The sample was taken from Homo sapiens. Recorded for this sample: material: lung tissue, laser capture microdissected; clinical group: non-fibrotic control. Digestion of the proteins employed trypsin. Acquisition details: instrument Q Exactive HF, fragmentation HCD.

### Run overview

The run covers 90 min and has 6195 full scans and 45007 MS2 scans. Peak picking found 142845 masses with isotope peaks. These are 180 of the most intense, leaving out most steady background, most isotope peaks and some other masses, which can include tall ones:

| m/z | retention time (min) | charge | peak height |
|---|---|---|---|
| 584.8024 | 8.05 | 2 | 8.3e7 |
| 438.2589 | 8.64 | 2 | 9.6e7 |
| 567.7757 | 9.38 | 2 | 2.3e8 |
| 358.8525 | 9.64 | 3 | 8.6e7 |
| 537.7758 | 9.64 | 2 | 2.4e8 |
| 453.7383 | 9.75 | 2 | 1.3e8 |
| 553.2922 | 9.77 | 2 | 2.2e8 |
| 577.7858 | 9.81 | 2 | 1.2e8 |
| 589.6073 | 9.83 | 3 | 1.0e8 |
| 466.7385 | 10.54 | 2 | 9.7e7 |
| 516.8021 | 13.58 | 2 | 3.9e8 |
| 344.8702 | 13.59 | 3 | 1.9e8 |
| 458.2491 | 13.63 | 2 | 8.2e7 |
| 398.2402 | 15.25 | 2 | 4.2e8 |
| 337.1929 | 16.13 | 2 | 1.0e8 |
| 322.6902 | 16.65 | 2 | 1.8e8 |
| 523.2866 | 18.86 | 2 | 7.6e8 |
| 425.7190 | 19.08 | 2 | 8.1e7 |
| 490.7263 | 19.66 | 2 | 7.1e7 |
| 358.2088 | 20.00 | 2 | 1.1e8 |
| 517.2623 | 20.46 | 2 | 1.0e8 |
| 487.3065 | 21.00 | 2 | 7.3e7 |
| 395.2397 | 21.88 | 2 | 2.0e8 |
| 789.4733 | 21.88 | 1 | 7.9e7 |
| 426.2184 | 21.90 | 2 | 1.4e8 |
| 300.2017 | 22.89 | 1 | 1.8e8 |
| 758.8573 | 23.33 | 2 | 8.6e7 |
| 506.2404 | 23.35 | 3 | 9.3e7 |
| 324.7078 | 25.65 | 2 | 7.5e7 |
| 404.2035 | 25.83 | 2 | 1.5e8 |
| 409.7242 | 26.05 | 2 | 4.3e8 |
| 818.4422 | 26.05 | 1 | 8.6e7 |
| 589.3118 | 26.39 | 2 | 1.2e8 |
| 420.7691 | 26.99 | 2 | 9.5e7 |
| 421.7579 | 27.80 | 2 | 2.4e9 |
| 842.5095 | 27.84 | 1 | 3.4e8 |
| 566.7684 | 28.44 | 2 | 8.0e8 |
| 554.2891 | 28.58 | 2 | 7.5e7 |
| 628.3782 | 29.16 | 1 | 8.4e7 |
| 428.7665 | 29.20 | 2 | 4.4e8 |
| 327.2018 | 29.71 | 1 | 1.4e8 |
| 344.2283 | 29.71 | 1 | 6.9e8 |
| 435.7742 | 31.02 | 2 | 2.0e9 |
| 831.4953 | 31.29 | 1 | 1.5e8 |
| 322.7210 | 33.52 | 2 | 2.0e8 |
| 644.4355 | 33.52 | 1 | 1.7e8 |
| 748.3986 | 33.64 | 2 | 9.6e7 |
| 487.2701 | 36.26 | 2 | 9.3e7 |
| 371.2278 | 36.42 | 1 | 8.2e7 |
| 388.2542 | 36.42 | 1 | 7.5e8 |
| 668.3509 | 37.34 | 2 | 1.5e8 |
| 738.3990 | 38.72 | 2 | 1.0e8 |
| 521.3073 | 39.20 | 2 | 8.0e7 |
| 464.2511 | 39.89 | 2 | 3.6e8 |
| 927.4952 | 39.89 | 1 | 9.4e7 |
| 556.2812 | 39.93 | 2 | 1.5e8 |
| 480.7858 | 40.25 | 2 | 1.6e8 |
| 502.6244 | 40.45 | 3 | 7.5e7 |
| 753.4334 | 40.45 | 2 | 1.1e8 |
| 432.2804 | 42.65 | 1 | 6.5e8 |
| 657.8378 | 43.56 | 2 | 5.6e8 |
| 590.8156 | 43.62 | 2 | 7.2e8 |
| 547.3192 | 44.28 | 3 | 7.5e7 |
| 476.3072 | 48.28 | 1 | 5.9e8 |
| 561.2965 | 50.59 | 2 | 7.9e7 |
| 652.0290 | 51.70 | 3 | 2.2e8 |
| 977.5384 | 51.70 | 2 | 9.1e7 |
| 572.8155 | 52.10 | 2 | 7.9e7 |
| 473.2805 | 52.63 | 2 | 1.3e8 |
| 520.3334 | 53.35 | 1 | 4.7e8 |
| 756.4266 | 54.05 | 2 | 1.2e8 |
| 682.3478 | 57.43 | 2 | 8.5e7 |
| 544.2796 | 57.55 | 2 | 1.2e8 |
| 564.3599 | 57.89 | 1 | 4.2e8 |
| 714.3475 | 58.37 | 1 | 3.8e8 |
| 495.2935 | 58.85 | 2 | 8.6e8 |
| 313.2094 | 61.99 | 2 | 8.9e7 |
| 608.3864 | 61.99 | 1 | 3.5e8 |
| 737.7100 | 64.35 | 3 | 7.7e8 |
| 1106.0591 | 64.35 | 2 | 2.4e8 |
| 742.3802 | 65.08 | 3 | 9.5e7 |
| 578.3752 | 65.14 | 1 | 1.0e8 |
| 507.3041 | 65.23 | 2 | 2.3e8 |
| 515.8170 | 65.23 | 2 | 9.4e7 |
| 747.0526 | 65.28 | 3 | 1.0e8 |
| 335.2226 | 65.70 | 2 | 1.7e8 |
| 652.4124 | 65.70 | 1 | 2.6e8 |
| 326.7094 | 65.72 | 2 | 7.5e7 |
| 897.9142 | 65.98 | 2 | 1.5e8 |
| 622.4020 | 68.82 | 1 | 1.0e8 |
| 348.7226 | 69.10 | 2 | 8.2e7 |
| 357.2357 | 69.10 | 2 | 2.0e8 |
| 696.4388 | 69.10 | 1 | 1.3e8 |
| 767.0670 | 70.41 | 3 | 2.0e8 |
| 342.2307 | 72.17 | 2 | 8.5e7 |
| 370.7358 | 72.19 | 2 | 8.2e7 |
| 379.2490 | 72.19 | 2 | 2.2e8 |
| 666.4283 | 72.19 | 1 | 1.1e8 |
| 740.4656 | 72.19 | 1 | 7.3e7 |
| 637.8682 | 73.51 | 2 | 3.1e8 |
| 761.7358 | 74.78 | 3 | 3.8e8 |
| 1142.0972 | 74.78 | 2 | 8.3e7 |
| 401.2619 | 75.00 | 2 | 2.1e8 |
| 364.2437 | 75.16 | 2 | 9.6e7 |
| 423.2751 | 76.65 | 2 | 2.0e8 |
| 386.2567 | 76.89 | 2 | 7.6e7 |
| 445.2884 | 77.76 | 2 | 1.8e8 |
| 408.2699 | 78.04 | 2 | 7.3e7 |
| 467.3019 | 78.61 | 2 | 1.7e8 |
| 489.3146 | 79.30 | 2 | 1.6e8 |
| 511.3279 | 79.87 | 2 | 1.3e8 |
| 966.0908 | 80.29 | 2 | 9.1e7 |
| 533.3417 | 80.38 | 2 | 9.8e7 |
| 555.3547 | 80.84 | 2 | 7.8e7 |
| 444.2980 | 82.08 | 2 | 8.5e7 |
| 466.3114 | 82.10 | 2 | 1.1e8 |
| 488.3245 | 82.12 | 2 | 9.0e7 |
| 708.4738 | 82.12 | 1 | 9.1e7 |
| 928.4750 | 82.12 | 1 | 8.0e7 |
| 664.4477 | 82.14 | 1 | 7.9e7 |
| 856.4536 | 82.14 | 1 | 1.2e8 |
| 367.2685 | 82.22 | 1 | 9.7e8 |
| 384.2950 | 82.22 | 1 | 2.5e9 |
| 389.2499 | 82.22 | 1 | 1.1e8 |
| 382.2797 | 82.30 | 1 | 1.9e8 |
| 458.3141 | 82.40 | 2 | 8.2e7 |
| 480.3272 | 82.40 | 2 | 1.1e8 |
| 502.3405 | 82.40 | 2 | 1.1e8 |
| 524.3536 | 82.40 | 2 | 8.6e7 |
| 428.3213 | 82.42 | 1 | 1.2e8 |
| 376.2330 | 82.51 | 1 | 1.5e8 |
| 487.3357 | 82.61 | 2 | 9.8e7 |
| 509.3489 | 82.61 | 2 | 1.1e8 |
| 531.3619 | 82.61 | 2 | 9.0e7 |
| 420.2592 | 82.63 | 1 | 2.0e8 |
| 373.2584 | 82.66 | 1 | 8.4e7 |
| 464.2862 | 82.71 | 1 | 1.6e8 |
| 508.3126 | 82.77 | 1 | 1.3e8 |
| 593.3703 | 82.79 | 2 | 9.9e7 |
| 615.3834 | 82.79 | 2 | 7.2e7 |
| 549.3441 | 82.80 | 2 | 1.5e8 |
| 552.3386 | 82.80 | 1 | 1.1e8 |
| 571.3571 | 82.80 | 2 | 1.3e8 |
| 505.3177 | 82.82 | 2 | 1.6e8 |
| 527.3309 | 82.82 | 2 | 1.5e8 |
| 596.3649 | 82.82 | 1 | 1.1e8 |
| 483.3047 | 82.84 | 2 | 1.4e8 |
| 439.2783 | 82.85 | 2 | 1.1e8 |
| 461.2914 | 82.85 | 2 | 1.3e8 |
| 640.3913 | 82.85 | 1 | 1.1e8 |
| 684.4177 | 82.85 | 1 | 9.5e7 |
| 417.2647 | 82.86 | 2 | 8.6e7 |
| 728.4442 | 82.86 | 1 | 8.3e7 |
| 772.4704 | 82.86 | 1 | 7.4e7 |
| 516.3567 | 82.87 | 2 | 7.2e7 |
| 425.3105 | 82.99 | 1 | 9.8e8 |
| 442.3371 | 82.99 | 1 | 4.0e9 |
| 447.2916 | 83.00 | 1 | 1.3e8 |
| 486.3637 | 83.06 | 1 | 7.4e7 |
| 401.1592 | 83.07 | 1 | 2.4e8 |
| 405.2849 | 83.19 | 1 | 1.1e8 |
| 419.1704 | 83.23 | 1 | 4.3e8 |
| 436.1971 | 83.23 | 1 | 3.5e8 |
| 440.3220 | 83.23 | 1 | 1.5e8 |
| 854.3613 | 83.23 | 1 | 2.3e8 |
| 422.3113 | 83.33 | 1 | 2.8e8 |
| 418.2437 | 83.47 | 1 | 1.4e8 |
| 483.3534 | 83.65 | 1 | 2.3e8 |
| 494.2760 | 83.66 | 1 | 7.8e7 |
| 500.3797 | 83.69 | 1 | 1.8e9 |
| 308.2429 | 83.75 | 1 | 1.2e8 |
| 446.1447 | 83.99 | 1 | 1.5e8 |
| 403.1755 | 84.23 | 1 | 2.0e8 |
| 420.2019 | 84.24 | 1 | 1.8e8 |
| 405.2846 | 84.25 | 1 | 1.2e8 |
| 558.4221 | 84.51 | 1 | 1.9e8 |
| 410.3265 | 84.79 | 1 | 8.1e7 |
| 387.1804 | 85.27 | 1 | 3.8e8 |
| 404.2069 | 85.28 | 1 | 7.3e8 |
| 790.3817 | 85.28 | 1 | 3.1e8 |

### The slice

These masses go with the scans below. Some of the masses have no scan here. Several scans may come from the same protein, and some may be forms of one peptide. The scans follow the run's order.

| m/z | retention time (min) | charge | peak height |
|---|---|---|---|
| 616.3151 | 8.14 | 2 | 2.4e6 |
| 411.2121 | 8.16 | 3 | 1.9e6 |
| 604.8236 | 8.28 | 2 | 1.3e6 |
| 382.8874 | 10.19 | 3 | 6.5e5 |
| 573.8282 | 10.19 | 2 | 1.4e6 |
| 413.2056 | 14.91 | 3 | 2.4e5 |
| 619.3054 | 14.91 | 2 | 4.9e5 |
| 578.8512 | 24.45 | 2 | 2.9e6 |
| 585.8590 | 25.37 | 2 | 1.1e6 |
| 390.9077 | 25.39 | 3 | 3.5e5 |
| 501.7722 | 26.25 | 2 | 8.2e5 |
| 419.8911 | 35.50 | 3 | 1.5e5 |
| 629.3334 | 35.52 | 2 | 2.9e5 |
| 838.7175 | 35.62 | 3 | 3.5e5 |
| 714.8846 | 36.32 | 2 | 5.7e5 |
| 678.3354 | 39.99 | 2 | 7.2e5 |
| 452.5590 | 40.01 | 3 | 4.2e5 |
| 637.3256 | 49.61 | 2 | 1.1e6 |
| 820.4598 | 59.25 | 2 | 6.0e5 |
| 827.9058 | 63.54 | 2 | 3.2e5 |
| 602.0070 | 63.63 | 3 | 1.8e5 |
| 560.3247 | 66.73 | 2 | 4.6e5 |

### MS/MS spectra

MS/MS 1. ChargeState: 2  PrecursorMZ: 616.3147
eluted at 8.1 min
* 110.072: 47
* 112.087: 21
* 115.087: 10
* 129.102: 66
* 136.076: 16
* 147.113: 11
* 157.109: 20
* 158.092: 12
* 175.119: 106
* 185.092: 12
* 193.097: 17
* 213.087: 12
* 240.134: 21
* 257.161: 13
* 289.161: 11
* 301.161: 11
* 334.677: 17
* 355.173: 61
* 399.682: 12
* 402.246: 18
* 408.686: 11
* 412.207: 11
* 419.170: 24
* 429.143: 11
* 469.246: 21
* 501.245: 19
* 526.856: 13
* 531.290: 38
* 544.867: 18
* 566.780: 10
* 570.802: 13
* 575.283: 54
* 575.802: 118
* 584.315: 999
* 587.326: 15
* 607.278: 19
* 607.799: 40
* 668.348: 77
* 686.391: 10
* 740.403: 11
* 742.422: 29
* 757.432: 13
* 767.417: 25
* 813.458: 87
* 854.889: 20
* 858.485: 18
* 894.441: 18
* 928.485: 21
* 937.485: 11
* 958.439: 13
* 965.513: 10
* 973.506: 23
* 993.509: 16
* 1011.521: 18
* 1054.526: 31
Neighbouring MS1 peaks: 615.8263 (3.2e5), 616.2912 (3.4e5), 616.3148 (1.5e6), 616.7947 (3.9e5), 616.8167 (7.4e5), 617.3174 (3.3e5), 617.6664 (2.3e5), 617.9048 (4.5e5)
Assignment: RM(+15.99)DAPASAAAVR
Certainty: secure
Peak labels:
| m/z | ion |
|---|---|
| 112.087 | Imm-R-NH3 |
| 157.109 | y1-H2O |
| 158.092 | y1-NH3 |
| 175.119 | y1 |
| 257.161 | y2-NH3 |
| 355.173 | b3-CH4SO |
| 399.682 | b8-H2O++ |
| 408.686 | b8++ |
| 419.170 | b3 |
| 584.315 | prec-CH4SO++ |
| 607.799 | prec-NH3++ |
| 742.422 | y8 |
| 813.458 | y9 |
| 894.441 | b10-CH4SO |
| 928.485 | y10 |
| 958.439 | b10 |
| 993.509 | b11-CH4SO |
| 1011.521 | y11-CH4SO |

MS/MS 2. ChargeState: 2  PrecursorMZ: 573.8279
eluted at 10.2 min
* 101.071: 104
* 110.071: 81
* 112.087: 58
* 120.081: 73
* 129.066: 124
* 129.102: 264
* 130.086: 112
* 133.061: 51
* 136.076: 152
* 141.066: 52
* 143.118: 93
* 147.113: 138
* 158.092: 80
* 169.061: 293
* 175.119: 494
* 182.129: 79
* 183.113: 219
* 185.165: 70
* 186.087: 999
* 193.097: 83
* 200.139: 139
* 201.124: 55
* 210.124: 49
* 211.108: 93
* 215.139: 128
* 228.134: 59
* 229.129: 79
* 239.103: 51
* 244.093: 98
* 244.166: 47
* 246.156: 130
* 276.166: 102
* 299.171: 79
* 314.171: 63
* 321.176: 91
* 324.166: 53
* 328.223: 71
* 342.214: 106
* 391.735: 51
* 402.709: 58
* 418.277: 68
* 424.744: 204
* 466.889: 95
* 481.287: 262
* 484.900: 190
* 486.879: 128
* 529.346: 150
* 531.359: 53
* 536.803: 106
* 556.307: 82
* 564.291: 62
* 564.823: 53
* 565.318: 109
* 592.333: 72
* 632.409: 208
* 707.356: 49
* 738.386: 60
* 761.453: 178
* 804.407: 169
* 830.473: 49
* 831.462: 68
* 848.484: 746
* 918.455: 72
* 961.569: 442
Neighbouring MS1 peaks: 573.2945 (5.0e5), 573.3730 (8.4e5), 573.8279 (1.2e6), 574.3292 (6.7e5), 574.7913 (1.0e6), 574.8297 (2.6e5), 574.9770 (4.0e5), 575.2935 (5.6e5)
Assignment: GQISETLK(+14.02)TR
Certainty: probable
Peak labels:
| m/z | ion |
|---|---|
| 101.071 | Imm-Q |
| 112.087 | Imm-R-NH3 |
| 158.092 | a2 |
| 169.061 | b2-NH3 |
| 175.119 | y1 |
| 183.113 | int IS-H2O |
| 186.087 | b2 |
| 201.124 | int IS |
| 215.139 | int TL |
| 244.166 | int K(+14.02)T |
| 276.166 | y2 |
| 299.171 | b3 |
| 418.277 | y3 |
| 424.744 | y7++ |
| 481.287 | y8++ |
| 531.359 | y4 |
| 536.803 | y9-NH3++ |
| 564.823 | prec-H2O++ |
| 565.318 | prec-NH3++ |
| 632.409 | y5 |
| 761.453 | y6 |
| 830.473 | y7-H2O |
| 831.462 | y7-NH3 |
| 848.484 | y7 |
| 961.569 | y8 |

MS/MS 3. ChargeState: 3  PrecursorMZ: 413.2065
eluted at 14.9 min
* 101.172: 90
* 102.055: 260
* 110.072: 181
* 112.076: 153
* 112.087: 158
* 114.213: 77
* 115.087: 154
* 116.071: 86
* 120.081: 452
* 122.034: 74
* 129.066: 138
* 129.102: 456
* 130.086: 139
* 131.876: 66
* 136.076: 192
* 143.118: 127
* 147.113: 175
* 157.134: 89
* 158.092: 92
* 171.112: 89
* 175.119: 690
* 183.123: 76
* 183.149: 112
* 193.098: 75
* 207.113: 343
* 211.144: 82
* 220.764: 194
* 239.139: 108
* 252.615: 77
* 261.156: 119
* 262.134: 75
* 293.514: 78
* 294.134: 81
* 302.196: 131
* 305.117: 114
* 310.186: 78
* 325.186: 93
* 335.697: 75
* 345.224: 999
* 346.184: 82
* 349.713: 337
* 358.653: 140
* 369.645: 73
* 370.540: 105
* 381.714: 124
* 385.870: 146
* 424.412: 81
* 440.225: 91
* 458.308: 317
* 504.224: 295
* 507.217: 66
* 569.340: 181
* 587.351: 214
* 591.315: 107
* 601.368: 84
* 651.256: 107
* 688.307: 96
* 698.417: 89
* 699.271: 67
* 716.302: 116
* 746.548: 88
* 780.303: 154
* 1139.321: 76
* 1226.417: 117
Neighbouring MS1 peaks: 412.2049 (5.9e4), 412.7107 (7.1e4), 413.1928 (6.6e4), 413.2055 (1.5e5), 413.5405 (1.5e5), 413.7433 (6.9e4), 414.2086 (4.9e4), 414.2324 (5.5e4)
Assignment: M(+15.99)RAEM(+15.99)ELGLR
Certainty: secure
Peak labels:
| m/z | ion |
|---|---|
| 102.055 | Imm-E |
| 112.087 | Imm-R-NH3 |
| 158.092 | y1-NH3 |
| 175.119 | y1 |
| 252.615 | b4++ |
| 345.224 | y3 |
| 440.225 | b4-CH4SO |
| 458.308 | y4 |
| 504.224 | b4 |
| 569.340 | y5-H2O |
| 587.351 | y5 |
| 651.256 | b5 |
| 716.302 | b6-CH4SO |
| 780.303 | b6 |

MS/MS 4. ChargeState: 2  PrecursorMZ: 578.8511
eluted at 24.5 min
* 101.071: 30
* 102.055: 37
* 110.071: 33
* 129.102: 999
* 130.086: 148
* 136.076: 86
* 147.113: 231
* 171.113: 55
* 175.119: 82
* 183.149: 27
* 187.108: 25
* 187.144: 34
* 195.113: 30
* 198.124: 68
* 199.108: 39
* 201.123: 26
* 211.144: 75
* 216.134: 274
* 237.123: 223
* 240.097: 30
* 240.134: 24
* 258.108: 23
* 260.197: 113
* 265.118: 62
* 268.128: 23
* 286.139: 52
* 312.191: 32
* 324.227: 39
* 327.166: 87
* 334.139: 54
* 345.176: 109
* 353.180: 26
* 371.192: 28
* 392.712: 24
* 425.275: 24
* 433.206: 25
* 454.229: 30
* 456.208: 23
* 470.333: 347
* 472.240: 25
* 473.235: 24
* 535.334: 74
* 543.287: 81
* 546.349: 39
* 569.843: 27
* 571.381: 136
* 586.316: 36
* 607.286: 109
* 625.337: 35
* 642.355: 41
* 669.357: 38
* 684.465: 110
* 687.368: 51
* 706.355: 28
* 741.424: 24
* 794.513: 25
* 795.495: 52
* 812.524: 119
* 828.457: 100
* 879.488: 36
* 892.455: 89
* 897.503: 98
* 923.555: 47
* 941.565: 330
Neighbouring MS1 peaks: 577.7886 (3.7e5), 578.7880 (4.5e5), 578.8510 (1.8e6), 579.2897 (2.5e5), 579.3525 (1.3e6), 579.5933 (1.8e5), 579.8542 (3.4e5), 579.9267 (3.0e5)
Assignment: SKEQLTPLIK
Certainty: secure
Peak labels:
| m/z | ion |
|---|---|
| 101.071 | Imm-Q |
| 102.055 | Imm-E |
| 129.102 | y1-H2O |
| 130.086 | y1-NH3 |
| 147.113 | y1 |
| 183.149 | int PL-CO |
| 198.124 | b2-H2O |
| 199.108 | b2-NH3 |
| 211.144 | int PL |
| 216.134 | b2 |
| 240.097 | int EQ-H2O |
| 258.108 | int EQ |
| 260.197 | y2 |
| 312.191 | int LTP |
| 324.227 | int PLI |
| 327.166 | b3-H2O |
| 345.176 | b3 |
| 353.180 | int EQL-H2O |
| 371.192 | int EQL |
| 392.712 | b7++ |
| 425.275 | int LTPL |
| 456.208 | b4-NH3 |
| 470.333 | y4 |
| 472.240 | int EQLT |
| 473.235 | b4 |
| 535.334 | y9++ |
| 569.843 | prec-H2O++ |
| 571.381 | y5 |
| 586.316 | b5 |
| 669.357 | b6-H2O |
| 684.465 | y6 |
| 687.368 | b6 |
| 794.513 | y7-H2O |
| 795.495 | y7-NH3 |
| 812.524 | y7 |
| 879.488 | b8-H2O |
| 897.503 | b8 |
| 923.555 | y8-H2O |
| 941.565 | y8 |

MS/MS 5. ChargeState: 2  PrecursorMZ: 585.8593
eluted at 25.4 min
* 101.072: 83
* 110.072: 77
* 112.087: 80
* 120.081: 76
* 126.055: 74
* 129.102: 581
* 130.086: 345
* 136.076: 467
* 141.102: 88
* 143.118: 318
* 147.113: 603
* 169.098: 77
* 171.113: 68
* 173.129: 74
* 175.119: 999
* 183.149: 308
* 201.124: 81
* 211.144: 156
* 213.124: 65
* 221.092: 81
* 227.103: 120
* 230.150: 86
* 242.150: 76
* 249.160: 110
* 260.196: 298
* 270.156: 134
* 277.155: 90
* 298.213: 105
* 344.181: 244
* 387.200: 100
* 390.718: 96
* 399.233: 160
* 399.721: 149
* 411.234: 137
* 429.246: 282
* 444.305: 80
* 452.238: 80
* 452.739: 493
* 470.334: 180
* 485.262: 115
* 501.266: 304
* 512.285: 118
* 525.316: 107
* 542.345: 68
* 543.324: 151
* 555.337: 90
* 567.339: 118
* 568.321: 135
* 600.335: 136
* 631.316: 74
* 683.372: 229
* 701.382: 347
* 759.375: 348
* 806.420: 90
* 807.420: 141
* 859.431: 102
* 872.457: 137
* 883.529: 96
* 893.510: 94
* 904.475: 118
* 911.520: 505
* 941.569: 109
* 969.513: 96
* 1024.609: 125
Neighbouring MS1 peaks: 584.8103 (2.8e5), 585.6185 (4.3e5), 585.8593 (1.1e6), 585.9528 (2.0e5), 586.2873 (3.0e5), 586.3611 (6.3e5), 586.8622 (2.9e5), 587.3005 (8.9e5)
Relative to scan 4, the neutral mass is about 14.02 Da heavier. The peaks in common include that scan's y1, y2, y4 and y8. Moved by the same mass, divided by the ion's charge: that scan's b2 to 230.150, b5 to 600.335, b6 to 701.382, b7++ to 399.721, b8 to 911.520.
Assignment: SK(+14.02)EQLTPLIK
Certainty: probable
Peak labels:
| m/z | ion |
|---|---|
| 101.072 | Imm-Q |
| 129.102 | y1-H2O |
| 130.086 | y1-NH3 |
| 147.113 | y1 |
| 213.124 | b2-NH3 |
| 230.150 | b2 |
| 260.196 | y2 |
| 390.718 | b7-H2O++ |
| 399.721 | b7++ |
| 470.334 | y4 |
| 542.345 | y9++ |
| 600.335 | b5 |
| 683.372 | b6-H2O |
| 701.382 | b6 |
| 883.529 | a8 |
| 893.510 | b8-H2O |
| 911.520 | b8 |
| 941.569 | y8 |
| 1024.609 | b9 |

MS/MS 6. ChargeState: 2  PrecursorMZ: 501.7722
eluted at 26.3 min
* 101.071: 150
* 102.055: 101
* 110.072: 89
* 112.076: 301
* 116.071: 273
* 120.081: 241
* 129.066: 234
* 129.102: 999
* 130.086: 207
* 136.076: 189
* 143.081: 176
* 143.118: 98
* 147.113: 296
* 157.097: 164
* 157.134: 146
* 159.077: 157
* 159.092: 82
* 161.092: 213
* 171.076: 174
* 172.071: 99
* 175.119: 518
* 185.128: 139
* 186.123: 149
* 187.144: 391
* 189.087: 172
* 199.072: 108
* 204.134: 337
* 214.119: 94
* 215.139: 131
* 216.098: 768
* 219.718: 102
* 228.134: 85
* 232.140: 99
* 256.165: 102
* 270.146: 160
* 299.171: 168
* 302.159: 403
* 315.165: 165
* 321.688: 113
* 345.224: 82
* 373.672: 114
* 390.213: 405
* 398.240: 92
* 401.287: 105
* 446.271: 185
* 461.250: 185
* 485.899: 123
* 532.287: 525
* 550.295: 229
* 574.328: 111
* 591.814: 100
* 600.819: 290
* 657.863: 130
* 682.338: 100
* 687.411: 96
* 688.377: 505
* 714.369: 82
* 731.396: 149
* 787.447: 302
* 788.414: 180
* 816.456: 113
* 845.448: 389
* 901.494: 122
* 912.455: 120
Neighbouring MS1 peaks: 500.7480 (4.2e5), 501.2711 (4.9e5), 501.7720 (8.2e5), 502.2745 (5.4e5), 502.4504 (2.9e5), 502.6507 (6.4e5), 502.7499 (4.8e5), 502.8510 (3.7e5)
Assignment: TNVK(+27.99)AAWGK
Certainty: probable
Peak labels:
| m/z | ion |
|---|---|
| 129.102 | y1-H2O |
| 130.086 | y1-NH3 |
| 147.113 | y1 |
| 159.092 | Imm-W |
| 186.123 | y2-H2O |
| 199.072 | b2-NH3 |
| 204.134 | y2 |
| 216.098 | b2 |
| 299.171 | int K(+27.99)AA |
| 315.165 | b3 |
| 390.213 | y3 |
| 398.240 | int VK(+27.99)AA |
| 461.250 | y4 |
| 532.287 | y5 |
| 688.377 | y6 |
| 787.447 | y7 |
| 901.494 | y8 |

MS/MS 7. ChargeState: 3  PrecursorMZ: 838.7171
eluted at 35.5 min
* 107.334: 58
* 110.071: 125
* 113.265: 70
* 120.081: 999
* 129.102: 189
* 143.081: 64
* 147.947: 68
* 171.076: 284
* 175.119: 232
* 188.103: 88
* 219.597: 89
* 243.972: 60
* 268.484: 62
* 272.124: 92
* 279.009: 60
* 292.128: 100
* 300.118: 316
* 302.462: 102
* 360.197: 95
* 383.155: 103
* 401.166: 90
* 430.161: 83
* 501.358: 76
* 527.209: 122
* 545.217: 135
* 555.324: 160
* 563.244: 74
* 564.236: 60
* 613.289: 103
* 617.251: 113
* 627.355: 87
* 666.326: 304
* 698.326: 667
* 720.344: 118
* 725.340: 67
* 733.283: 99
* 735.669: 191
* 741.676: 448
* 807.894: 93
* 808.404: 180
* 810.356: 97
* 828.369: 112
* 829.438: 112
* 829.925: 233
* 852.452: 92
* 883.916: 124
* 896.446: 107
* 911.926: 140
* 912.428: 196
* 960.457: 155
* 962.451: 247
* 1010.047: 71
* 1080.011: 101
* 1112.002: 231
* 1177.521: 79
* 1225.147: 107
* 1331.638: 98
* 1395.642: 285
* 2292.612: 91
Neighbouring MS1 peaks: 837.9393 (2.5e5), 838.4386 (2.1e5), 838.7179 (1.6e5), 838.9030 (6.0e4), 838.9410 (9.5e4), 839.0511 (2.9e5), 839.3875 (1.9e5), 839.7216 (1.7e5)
Assignment: SGFP(+15.99)GETGSP(+15.99)GIP(+15.99)GHQGEM(+15.99)GPLGQR
Certainty: uncertain
Peak labels:
| m/z | ion |
|---|---|
| 110.071 | Imm-H |
| 120.081 | Imm-F |
| 175.119 | y1 |
| 292.128 | b3 |
| 300.118 | int P(+15.99)GE |
| 360.197 | y3 |
| 401.166 | int P(+15.99)GET |
| 545.217 | int P(+15.99)GETGS |
| 613.289 | y11++ |
| 627.355 | y6 |
| 666.326 | y13-CH4SO++ |
| 698.326 | y13++ |
| 741.676 | y22+++ |
| 911.926 | y18++ |
| 912.428 | y18++ iso1 |
| 960.457 | y9 |
| 962.451 | y19++ |
| 1080.011 | y22-CH4SO++ |
| 1112.002 | y22++ |
| 1331.638 | y13-CH4SO |
| 1395.642 | y13 |

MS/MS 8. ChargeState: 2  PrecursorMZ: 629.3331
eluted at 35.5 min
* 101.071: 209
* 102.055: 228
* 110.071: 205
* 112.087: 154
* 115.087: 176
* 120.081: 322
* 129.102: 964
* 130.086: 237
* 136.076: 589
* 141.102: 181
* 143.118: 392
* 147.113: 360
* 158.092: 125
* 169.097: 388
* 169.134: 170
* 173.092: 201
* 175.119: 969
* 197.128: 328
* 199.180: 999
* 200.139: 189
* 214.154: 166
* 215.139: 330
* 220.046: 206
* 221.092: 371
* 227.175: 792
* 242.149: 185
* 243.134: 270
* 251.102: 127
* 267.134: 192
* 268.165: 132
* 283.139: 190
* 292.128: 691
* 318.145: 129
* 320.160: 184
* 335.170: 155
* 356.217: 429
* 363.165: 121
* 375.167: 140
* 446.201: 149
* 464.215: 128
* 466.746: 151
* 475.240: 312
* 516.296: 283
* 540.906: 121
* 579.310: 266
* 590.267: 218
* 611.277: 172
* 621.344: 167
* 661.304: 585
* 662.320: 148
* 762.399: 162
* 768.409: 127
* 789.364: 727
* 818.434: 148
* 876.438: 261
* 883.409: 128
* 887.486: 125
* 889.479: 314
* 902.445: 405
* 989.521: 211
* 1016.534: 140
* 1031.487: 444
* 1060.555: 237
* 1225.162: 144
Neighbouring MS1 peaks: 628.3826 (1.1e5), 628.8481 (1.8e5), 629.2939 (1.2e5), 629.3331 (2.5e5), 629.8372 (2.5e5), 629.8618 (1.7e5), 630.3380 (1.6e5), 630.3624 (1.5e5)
Assignment: LLEIQADYHR
Certainty: secure
Peak labels:
| m/z | ion |
|---|---|
| 101.071 | Imm-Q |
| 102.055 | Imm-E |
| 110.071 | Imm-H |
| 112.087 | Imm-R-NH3 |
| 136.076 | Imm-Y |
| 158.092 | y1-NH3 |
| 175.119 | y1 |
| 199.180 | a2 |
| 227.175 | b2 |
| 356.217 | b3 |
| 475.240 | y3 |
| 590.267 | y4 |
| 661.304 | y5 |
| 789.364 | y6 |
| 902.445 | y7 |
| 1031.487 | y8 |

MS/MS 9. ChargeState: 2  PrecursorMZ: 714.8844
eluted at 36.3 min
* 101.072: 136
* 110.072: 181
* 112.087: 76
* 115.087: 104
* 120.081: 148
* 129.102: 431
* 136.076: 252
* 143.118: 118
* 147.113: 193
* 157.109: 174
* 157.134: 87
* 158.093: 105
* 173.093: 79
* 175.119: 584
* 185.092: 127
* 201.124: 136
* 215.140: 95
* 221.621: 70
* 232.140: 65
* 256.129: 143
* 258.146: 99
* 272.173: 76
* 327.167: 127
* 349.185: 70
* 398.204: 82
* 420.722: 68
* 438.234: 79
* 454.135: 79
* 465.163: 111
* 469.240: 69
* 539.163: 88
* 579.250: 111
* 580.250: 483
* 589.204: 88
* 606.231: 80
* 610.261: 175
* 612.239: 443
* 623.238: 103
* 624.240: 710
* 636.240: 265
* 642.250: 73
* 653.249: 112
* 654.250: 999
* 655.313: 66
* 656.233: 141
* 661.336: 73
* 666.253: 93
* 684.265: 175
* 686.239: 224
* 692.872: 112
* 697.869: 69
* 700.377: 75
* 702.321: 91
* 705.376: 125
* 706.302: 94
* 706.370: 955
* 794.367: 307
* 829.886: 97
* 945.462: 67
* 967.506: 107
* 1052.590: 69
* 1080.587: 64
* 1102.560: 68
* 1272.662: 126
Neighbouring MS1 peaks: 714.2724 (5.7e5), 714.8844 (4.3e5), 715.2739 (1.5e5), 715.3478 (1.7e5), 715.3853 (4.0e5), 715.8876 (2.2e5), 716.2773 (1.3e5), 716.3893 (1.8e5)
Assignment: RGITYNYVISSR
Certainty: secure
Peak labels:
| m/z | ion |
|---|---|
| 112.087 | Imm-R-NH3 |
| 136.076 | Imm-Y |
| 157.109 | y1-H2O |
| 158.093 | y1-NH3 |
| 175.119 | y1 |
| 349.185 | y3 |
| 705.376 | b6 |
| 706.370 | prec-NH3++ |
| 967.506 | b8 |
| 1052.590 | a9 |
| 1080.587 | b9 |
| 1102.560 | y9 |
| 1272.662 | y11 |

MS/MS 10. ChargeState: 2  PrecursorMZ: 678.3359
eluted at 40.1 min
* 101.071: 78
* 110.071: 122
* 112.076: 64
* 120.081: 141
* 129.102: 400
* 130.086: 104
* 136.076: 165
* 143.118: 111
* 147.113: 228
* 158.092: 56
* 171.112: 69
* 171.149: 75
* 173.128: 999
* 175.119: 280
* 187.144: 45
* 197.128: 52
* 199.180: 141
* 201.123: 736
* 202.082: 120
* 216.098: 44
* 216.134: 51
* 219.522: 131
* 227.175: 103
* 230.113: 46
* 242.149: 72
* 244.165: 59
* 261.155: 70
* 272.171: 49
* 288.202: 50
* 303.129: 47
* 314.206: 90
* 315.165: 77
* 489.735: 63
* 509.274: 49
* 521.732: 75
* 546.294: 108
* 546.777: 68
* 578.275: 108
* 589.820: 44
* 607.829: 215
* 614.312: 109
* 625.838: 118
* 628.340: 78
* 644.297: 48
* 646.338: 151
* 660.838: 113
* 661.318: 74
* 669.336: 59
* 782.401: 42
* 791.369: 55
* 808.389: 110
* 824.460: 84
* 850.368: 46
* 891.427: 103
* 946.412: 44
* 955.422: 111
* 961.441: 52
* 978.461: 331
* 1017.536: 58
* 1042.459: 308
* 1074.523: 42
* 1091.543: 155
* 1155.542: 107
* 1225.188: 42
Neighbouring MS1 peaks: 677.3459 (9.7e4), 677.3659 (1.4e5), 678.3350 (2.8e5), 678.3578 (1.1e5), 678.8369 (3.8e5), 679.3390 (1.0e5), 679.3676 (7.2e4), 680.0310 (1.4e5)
Assignment: SIISM(+15.99)FDRENK
Certainty: secure
Peak labels:
| m/z | ion |
|---|---|
| 120.081 | Imm-F |
| 129.102 | y1-H2O |
| 130.086 | y1-NH3 |
| 147.113 | y1 |
| 173.128 | a2 |
| 199.180 | int II-CO |
| 201.123 | b2 |
| 227.175 | int II |
| 261.155 | y2 |
| 314.206 | b3 |
| 489.735 | y8-CH4SO++ |
| 521.732 | y8++ |
| 546.294 | y4 |
| 578.275 | y9++ |
| 644.297 | y5-NH3 |
| 646.338 | prec-CH4SO++ |
| 661.318 | y5 |
| 669.336 | prec-H2O++ |
| 791.369 | y6-NH3 |
| 808.389 | y6 |
| 891.427 | y7-CH4SO |
| 955.422 | y7 |
| 978.461 | y8-CH4SO |
| 1042.459 | y8 |
| 1091.543 | y9-CH4SO |
| 1155.542 | y9 |

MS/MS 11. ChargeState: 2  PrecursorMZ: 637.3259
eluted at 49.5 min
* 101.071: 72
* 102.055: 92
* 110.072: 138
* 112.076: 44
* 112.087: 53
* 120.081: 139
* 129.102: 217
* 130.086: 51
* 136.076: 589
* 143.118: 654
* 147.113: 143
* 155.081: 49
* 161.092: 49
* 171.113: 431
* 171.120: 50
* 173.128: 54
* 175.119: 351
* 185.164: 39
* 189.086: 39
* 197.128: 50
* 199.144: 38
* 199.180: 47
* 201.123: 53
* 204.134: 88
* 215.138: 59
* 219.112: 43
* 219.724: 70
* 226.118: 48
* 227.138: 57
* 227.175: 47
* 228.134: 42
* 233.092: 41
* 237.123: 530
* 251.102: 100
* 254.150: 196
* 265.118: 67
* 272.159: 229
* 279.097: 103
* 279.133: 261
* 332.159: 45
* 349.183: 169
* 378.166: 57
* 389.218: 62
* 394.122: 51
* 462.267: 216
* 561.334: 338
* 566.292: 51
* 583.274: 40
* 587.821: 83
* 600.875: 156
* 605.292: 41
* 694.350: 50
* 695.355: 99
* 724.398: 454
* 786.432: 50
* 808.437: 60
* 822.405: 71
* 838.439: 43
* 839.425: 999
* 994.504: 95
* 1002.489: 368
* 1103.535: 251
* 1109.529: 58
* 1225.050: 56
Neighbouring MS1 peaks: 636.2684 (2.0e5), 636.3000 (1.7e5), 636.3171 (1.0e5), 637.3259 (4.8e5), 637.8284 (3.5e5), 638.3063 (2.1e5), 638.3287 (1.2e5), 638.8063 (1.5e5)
Assignment: GITYN(+0.98)YVISSR
Certainty: secure
Peak labels:
| m/z | ion |
|---|---|
| 112.087 | Imm-R-NH3 |
| 136.076 | Imm-Y |
| 143.118 | a2 |
| 171.113 | b2 |
| 173.128 | int IS-CO |
| 175.119 | y1 |
| 197.128 | int IT-H2O |
| 201.123 | int IS |
| 215.138 | int IT |
| 237.123 | int TY-CO |
| 251.102 | int YN(+0.98)-CO |
| 254.150 | b3-H2O |
| 265.118 | int TY |
| 272.159 | b3 |
| 279.097 | int YN(+0.98) |
| 332.159 | y3-NH3 |
| 349.183 | y3 |
| 378.166 | int N(+0.98)YV |
| 462.267 | y4 |
| 561.334 | y5 |
| 724.398 | y6 |
| 822.405 | y7-NH3 |
| 839.425 | y7 |
| 1002.489 | y8 |
| 1103.535 | y9 |

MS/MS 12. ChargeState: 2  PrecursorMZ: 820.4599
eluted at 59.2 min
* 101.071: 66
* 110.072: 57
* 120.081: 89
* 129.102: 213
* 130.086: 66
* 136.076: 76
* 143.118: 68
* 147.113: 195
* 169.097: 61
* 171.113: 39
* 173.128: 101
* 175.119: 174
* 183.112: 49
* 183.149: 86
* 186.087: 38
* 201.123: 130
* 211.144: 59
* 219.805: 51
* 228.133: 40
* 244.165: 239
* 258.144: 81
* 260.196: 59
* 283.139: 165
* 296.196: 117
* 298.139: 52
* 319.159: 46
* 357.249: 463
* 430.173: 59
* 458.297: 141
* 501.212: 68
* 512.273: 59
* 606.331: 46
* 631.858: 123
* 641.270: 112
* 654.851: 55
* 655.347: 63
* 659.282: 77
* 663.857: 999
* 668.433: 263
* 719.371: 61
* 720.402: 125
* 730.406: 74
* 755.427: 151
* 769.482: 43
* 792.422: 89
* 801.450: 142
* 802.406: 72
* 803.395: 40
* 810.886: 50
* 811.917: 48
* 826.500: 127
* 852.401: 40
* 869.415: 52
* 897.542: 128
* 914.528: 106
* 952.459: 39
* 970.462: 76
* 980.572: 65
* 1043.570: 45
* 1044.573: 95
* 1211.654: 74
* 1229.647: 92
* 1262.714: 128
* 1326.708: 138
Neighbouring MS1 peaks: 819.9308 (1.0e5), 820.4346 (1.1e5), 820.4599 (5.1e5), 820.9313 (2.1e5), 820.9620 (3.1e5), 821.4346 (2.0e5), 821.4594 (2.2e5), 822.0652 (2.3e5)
Assignment: ISLPGQM(+15.99)AGTPITPLK
Certainty: secure
Peak labels:
| m/z | ion |
|---|---|
| 101.071 | Imm-Q |
| 129.102 | y1-H2O |
| 130.086 | y1-NH3 |
| 147.113 | y1 |
| 173.128 | a2 |
| 183.112 | b2-H2O |
| 183.149 | int LP-CO |
| 186.087 | int GQ |
| 201.123 | b2 |
| 211.144 | int LP |
| 260.196 | y2 |
| 283.139 | int PGQ |
| 296.196 | b3-H2O |
| 357.249 | y3 |
| 430.173 | int PGQM(+15.99) |
| 458.297 | y4 |
| 501.212 | int PGQM(+15.99)A |
| 606.331 | y12-H2O++ |
| 631.858 | y13-CH4SO++ |
| 654.851 | y13-H2O++ |
| 655.347 | y13-NH3++ |
| 663.857 | y13++ |
| 668.433 | y6 |
| 720.402 | y14++ |
| 769.482 | y7 |
| 826.500 | y8 |
| 897.542 | y9 |
| 980.572 | y10-CH4SO |
| 1044.573 | y10 |
| 1211.654 | y12-H2O |
| 1229.647 | y12 |
| 1262.714 | y13-CH4SO |
| 1326.708 | y13 |

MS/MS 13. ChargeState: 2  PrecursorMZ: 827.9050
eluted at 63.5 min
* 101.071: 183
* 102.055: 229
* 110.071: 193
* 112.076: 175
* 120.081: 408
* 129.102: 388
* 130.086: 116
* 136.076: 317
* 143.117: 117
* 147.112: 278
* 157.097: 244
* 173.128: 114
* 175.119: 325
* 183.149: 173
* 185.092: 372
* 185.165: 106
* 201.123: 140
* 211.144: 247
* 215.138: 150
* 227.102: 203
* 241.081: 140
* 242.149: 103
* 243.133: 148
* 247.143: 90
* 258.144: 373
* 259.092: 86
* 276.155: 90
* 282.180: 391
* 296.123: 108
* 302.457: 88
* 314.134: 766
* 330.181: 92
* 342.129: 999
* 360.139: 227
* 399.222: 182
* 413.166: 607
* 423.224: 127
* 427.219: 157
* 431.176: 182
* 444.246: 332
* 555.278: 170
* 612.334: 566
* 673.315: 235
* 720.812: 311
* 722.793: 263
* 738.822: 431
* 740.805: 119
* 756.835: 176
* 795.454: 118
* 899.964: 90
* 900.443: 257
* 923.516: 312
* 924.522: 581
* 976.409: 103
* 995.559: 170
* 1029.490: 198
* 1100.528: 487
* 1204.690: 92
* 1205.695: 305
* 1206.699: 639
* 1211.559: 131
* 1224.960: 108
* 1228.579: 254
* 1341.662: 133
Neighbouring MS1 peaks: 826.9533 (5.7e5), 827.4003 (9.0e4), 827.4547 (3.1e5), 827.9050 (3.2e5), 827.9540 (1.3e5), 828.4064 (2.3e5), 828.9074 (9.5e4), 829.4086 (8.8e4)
Assignment: SPELQAEAK(+27.99)SYFEK
Certainty: probable
Peak labels:
| m/z | ion |
|---|---|
| 101.071 | Imm-Q |
| 102.055 | Imm-E |
| 120.081 | Imm-F |
| 129.102 | y1-H2O |
| 130.086 | y1-NH3 |
| 136.076 | Imm-Y |
| 147.112 | y1 |
| 157.097 | a2 |
| 185.092 | b2 |
| 258.144 | y2-H2O |
| 276.155 | y2 |
| 296.123 | b3-H2O |
| 314.134 | b3 |
| 399.222 | a4 |
| 423.224 | y3 |
| 427.219 | b4 |
| 555.278 | b5 |
| 673.315 | y5 |
| 900.443 | y7 |
| 1029.490 | y8 |
| 1100.528 | y9 |
| 1211.559 | y10-NH3 |
| 1228.579 | y10 |
| 1341.662 | y11 |

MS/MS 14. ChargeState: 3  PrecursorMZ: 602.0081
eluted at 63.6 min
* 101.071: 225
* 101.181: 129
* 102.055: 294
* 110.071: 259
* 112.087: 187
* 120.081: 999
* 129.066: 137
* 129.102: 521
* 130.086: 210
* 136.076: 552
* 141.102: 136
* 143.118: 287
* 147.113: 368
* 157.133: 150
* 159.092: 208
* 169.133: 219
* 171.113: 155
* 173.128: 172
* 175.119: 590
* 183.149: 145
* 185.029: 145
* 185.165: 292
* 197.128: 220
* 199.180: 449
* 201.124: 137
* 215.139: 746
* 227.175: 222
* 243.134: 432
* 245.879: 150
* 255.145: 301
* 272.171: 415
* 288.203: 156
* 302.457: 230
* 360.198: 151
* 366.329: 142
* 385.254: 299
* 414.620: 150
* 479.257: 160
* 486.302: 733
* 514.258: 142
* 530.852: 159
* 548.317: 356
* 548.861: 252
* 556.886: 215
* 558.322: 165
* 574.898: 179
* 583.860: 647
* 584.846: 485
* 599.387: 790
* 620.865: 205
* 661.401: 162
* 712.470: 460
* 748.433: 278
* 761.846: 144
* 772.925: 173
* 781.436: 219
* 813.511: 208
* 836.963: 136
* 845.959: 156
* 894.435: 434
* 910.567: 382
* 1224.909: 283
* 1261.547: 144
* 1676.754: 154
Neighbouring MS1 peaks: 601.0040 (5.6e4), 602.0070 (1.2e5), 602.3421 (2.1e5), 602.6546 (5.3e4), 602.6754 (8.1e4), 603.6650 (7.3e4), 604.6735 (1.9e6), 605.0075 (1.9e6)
Assignment: LEM(+15.99)SK(+14.02)FQPTLLTLPR
Certainty: probable
Peak labels:
| m/z | ion |
|---|---|
| 101.071 | Imm-Q |
| 102.055 | Imm-E |
| 112.087 | Imm-R-NH3 |
| 120.081 | Imm-F |
| 175.119 | y1 |
| 199.180 | int LL-CO |
| 215.139 | a2 |
| 227.175 | int LL |
| 243.134 | b2 |
| 255.145 | y2-NH3 |
| 272.171 | y2 |
| 385.254 | y3 |
| 486.302 | y4 |
| 599.387 | y5 |
| 712.470 | y6 |
| 772.925 | y13-NH3++ |
| 781.436 | y13++ |
| 813.511 | y7 |
| 836.963 | y14-H2O++ |
| 845.959 | y14++ |
| 894.435 | b7 |
| 910.567 | y8 |

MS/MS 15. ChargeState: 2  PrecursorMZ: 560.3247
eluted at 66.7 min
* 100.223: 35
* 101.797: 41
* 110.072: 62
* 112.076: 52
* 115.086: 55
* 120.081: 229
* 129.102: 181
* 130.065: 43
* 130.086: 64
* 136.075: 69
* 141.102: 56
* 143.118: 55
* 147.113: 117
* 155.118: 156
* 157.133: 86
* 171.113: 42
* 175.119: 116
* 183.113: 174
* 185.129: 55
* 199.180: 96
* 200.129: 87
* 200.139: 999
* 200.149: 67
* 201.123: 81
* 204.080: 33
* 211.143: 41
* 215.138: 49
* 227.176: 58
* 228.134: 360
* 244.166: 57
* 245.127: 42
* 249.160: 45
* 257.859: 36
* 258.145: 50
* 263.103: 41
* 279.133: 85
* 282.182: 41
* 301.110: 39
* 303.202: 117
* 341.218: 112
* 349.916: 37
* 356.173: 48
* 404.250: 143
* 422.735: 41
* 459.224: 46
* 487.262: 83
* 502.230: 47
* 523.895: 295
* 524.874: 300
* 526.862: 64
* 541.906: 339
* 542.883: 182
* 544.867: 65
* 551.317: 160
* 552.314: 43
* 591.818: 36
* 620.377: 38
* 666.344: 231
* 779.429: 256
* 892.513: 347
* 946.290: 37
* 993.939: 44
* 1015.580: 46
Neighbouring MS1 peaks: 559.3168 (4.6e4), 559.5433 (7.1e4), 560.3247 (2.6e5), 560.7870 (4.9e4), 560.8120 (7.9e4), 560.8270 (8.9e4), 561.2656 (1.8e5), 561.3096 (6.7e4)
Assignment: NILIDFTK(+27.99)K
Certainty: probable
Peak labels:
| m/z | ion |
|---|---|
| 120.081 | Imm-F |
| 129.102 | y1-H2O |
| 130.086 | y1-NH3 |
| 147.113 | y1 |
| 199.180 | int IL-CO |
| 200.139 | a2 |
| 227.176 | int IL |
| 228.134 | b2 |
| 258.145 | int TK(+27.99) |
| 263.103 | int DF |
| 303.202 | y2 |
| 341.218 | b3 |
| 404.250 | y3 |
| 551.317 | y4 |
| 666.344 | y5 |
| 779.429 | y6 |
| 892.513 | y7 |

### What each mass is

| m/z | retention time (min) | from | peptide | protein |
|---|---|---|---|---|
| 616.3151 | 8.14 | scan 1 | RM(+15.99)DAPASAAAVR | AKR7A2 |
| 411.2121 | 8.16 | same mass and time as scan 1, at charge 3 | RM(+15.99)DAPASAAAVR | AKR7A2 |
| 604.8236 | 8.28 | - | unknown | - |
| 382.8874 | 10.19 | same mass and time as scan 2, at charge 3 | GQISETLK(+14.02)TR | HK1 |
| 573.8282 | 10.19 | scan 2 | GQISETLK(+14.02)TR | HK1 |
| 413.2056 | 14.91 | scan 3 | M(+15.99)RAEM(+15.99)ELGLR | HK1 |
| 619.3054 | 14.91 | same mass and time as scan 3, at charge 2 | M(+15.99)RAEM(+15.99)ELGLR | HK1 |
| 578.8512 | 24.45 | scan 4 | SKEQLTPLIK | APOA2 |
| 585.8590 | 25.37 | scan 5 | SK(+14.02)EQLTPLIK | APOA2 |
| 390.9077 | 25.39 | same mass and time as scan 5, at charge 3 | SK(+14.02)EQLTPLIK | APOA2 |
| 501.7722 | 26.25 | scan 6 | TNVK(+27.99)AAWGK | HBA1 (or a close relative) |
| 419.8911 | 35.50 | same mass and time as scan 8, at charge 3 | LLEIQADYHR | SH3BP1 (or a close relative) |
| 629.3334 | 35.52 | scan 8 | LLEIQADYHR | SH3BP1 (or a close relative) |
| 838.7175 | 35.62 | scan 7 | SGFP(+15.99)GETGSP(+15.99)GIP(+15.99)GHQGEM(+15.99)GPLGQR (only a guess) | COL4A3, if the peptide is right |
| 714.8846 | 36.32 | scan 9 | RGITYNYVISSR | DNASE1L3 |
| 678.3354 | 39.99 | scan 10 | SIISM(+15.99)FDRENK | PDCD6 |
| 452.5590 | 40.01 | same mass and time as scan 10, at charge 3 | SIISM(+15.99)FDRENK | PDCD6 |
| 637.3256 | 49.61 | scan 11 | GITYN(+0.98)YVISSR | DNASE1L3 |
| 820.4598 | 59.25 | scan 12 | ISLPGQM(+15.99)AGTPITPLK | GORASP2 |
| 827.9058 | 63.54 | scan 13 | SPELQAEAK(+27.99)SYFEK | APOA2 |
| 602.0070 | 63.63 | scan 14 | LEM(+15.99)SK(+14.02)FQPTLLTLPR | SERPING1 |
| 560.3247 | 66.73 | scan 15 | NILIDFTK(+27.99)K | HK1 |

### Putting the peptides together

- Scans 2, 3 and 15: 3 peptides of Hexokinase-1 (HK1, P19367). These scans cover residues 491-500, 756-764 and 770-779 of its 917 residues.
- Scans 4, 5 and 13: 2 peptides of Apolipoprotein A-II (APOA2, P02652). These scans cover residues 54-77 of its 100 residues.
- Scans 9 and 11: 2 peptides of Deoxyribonuclease gamma (DNASE1L3, Q13609). These scans cover residues 81-92 of its 305 residues.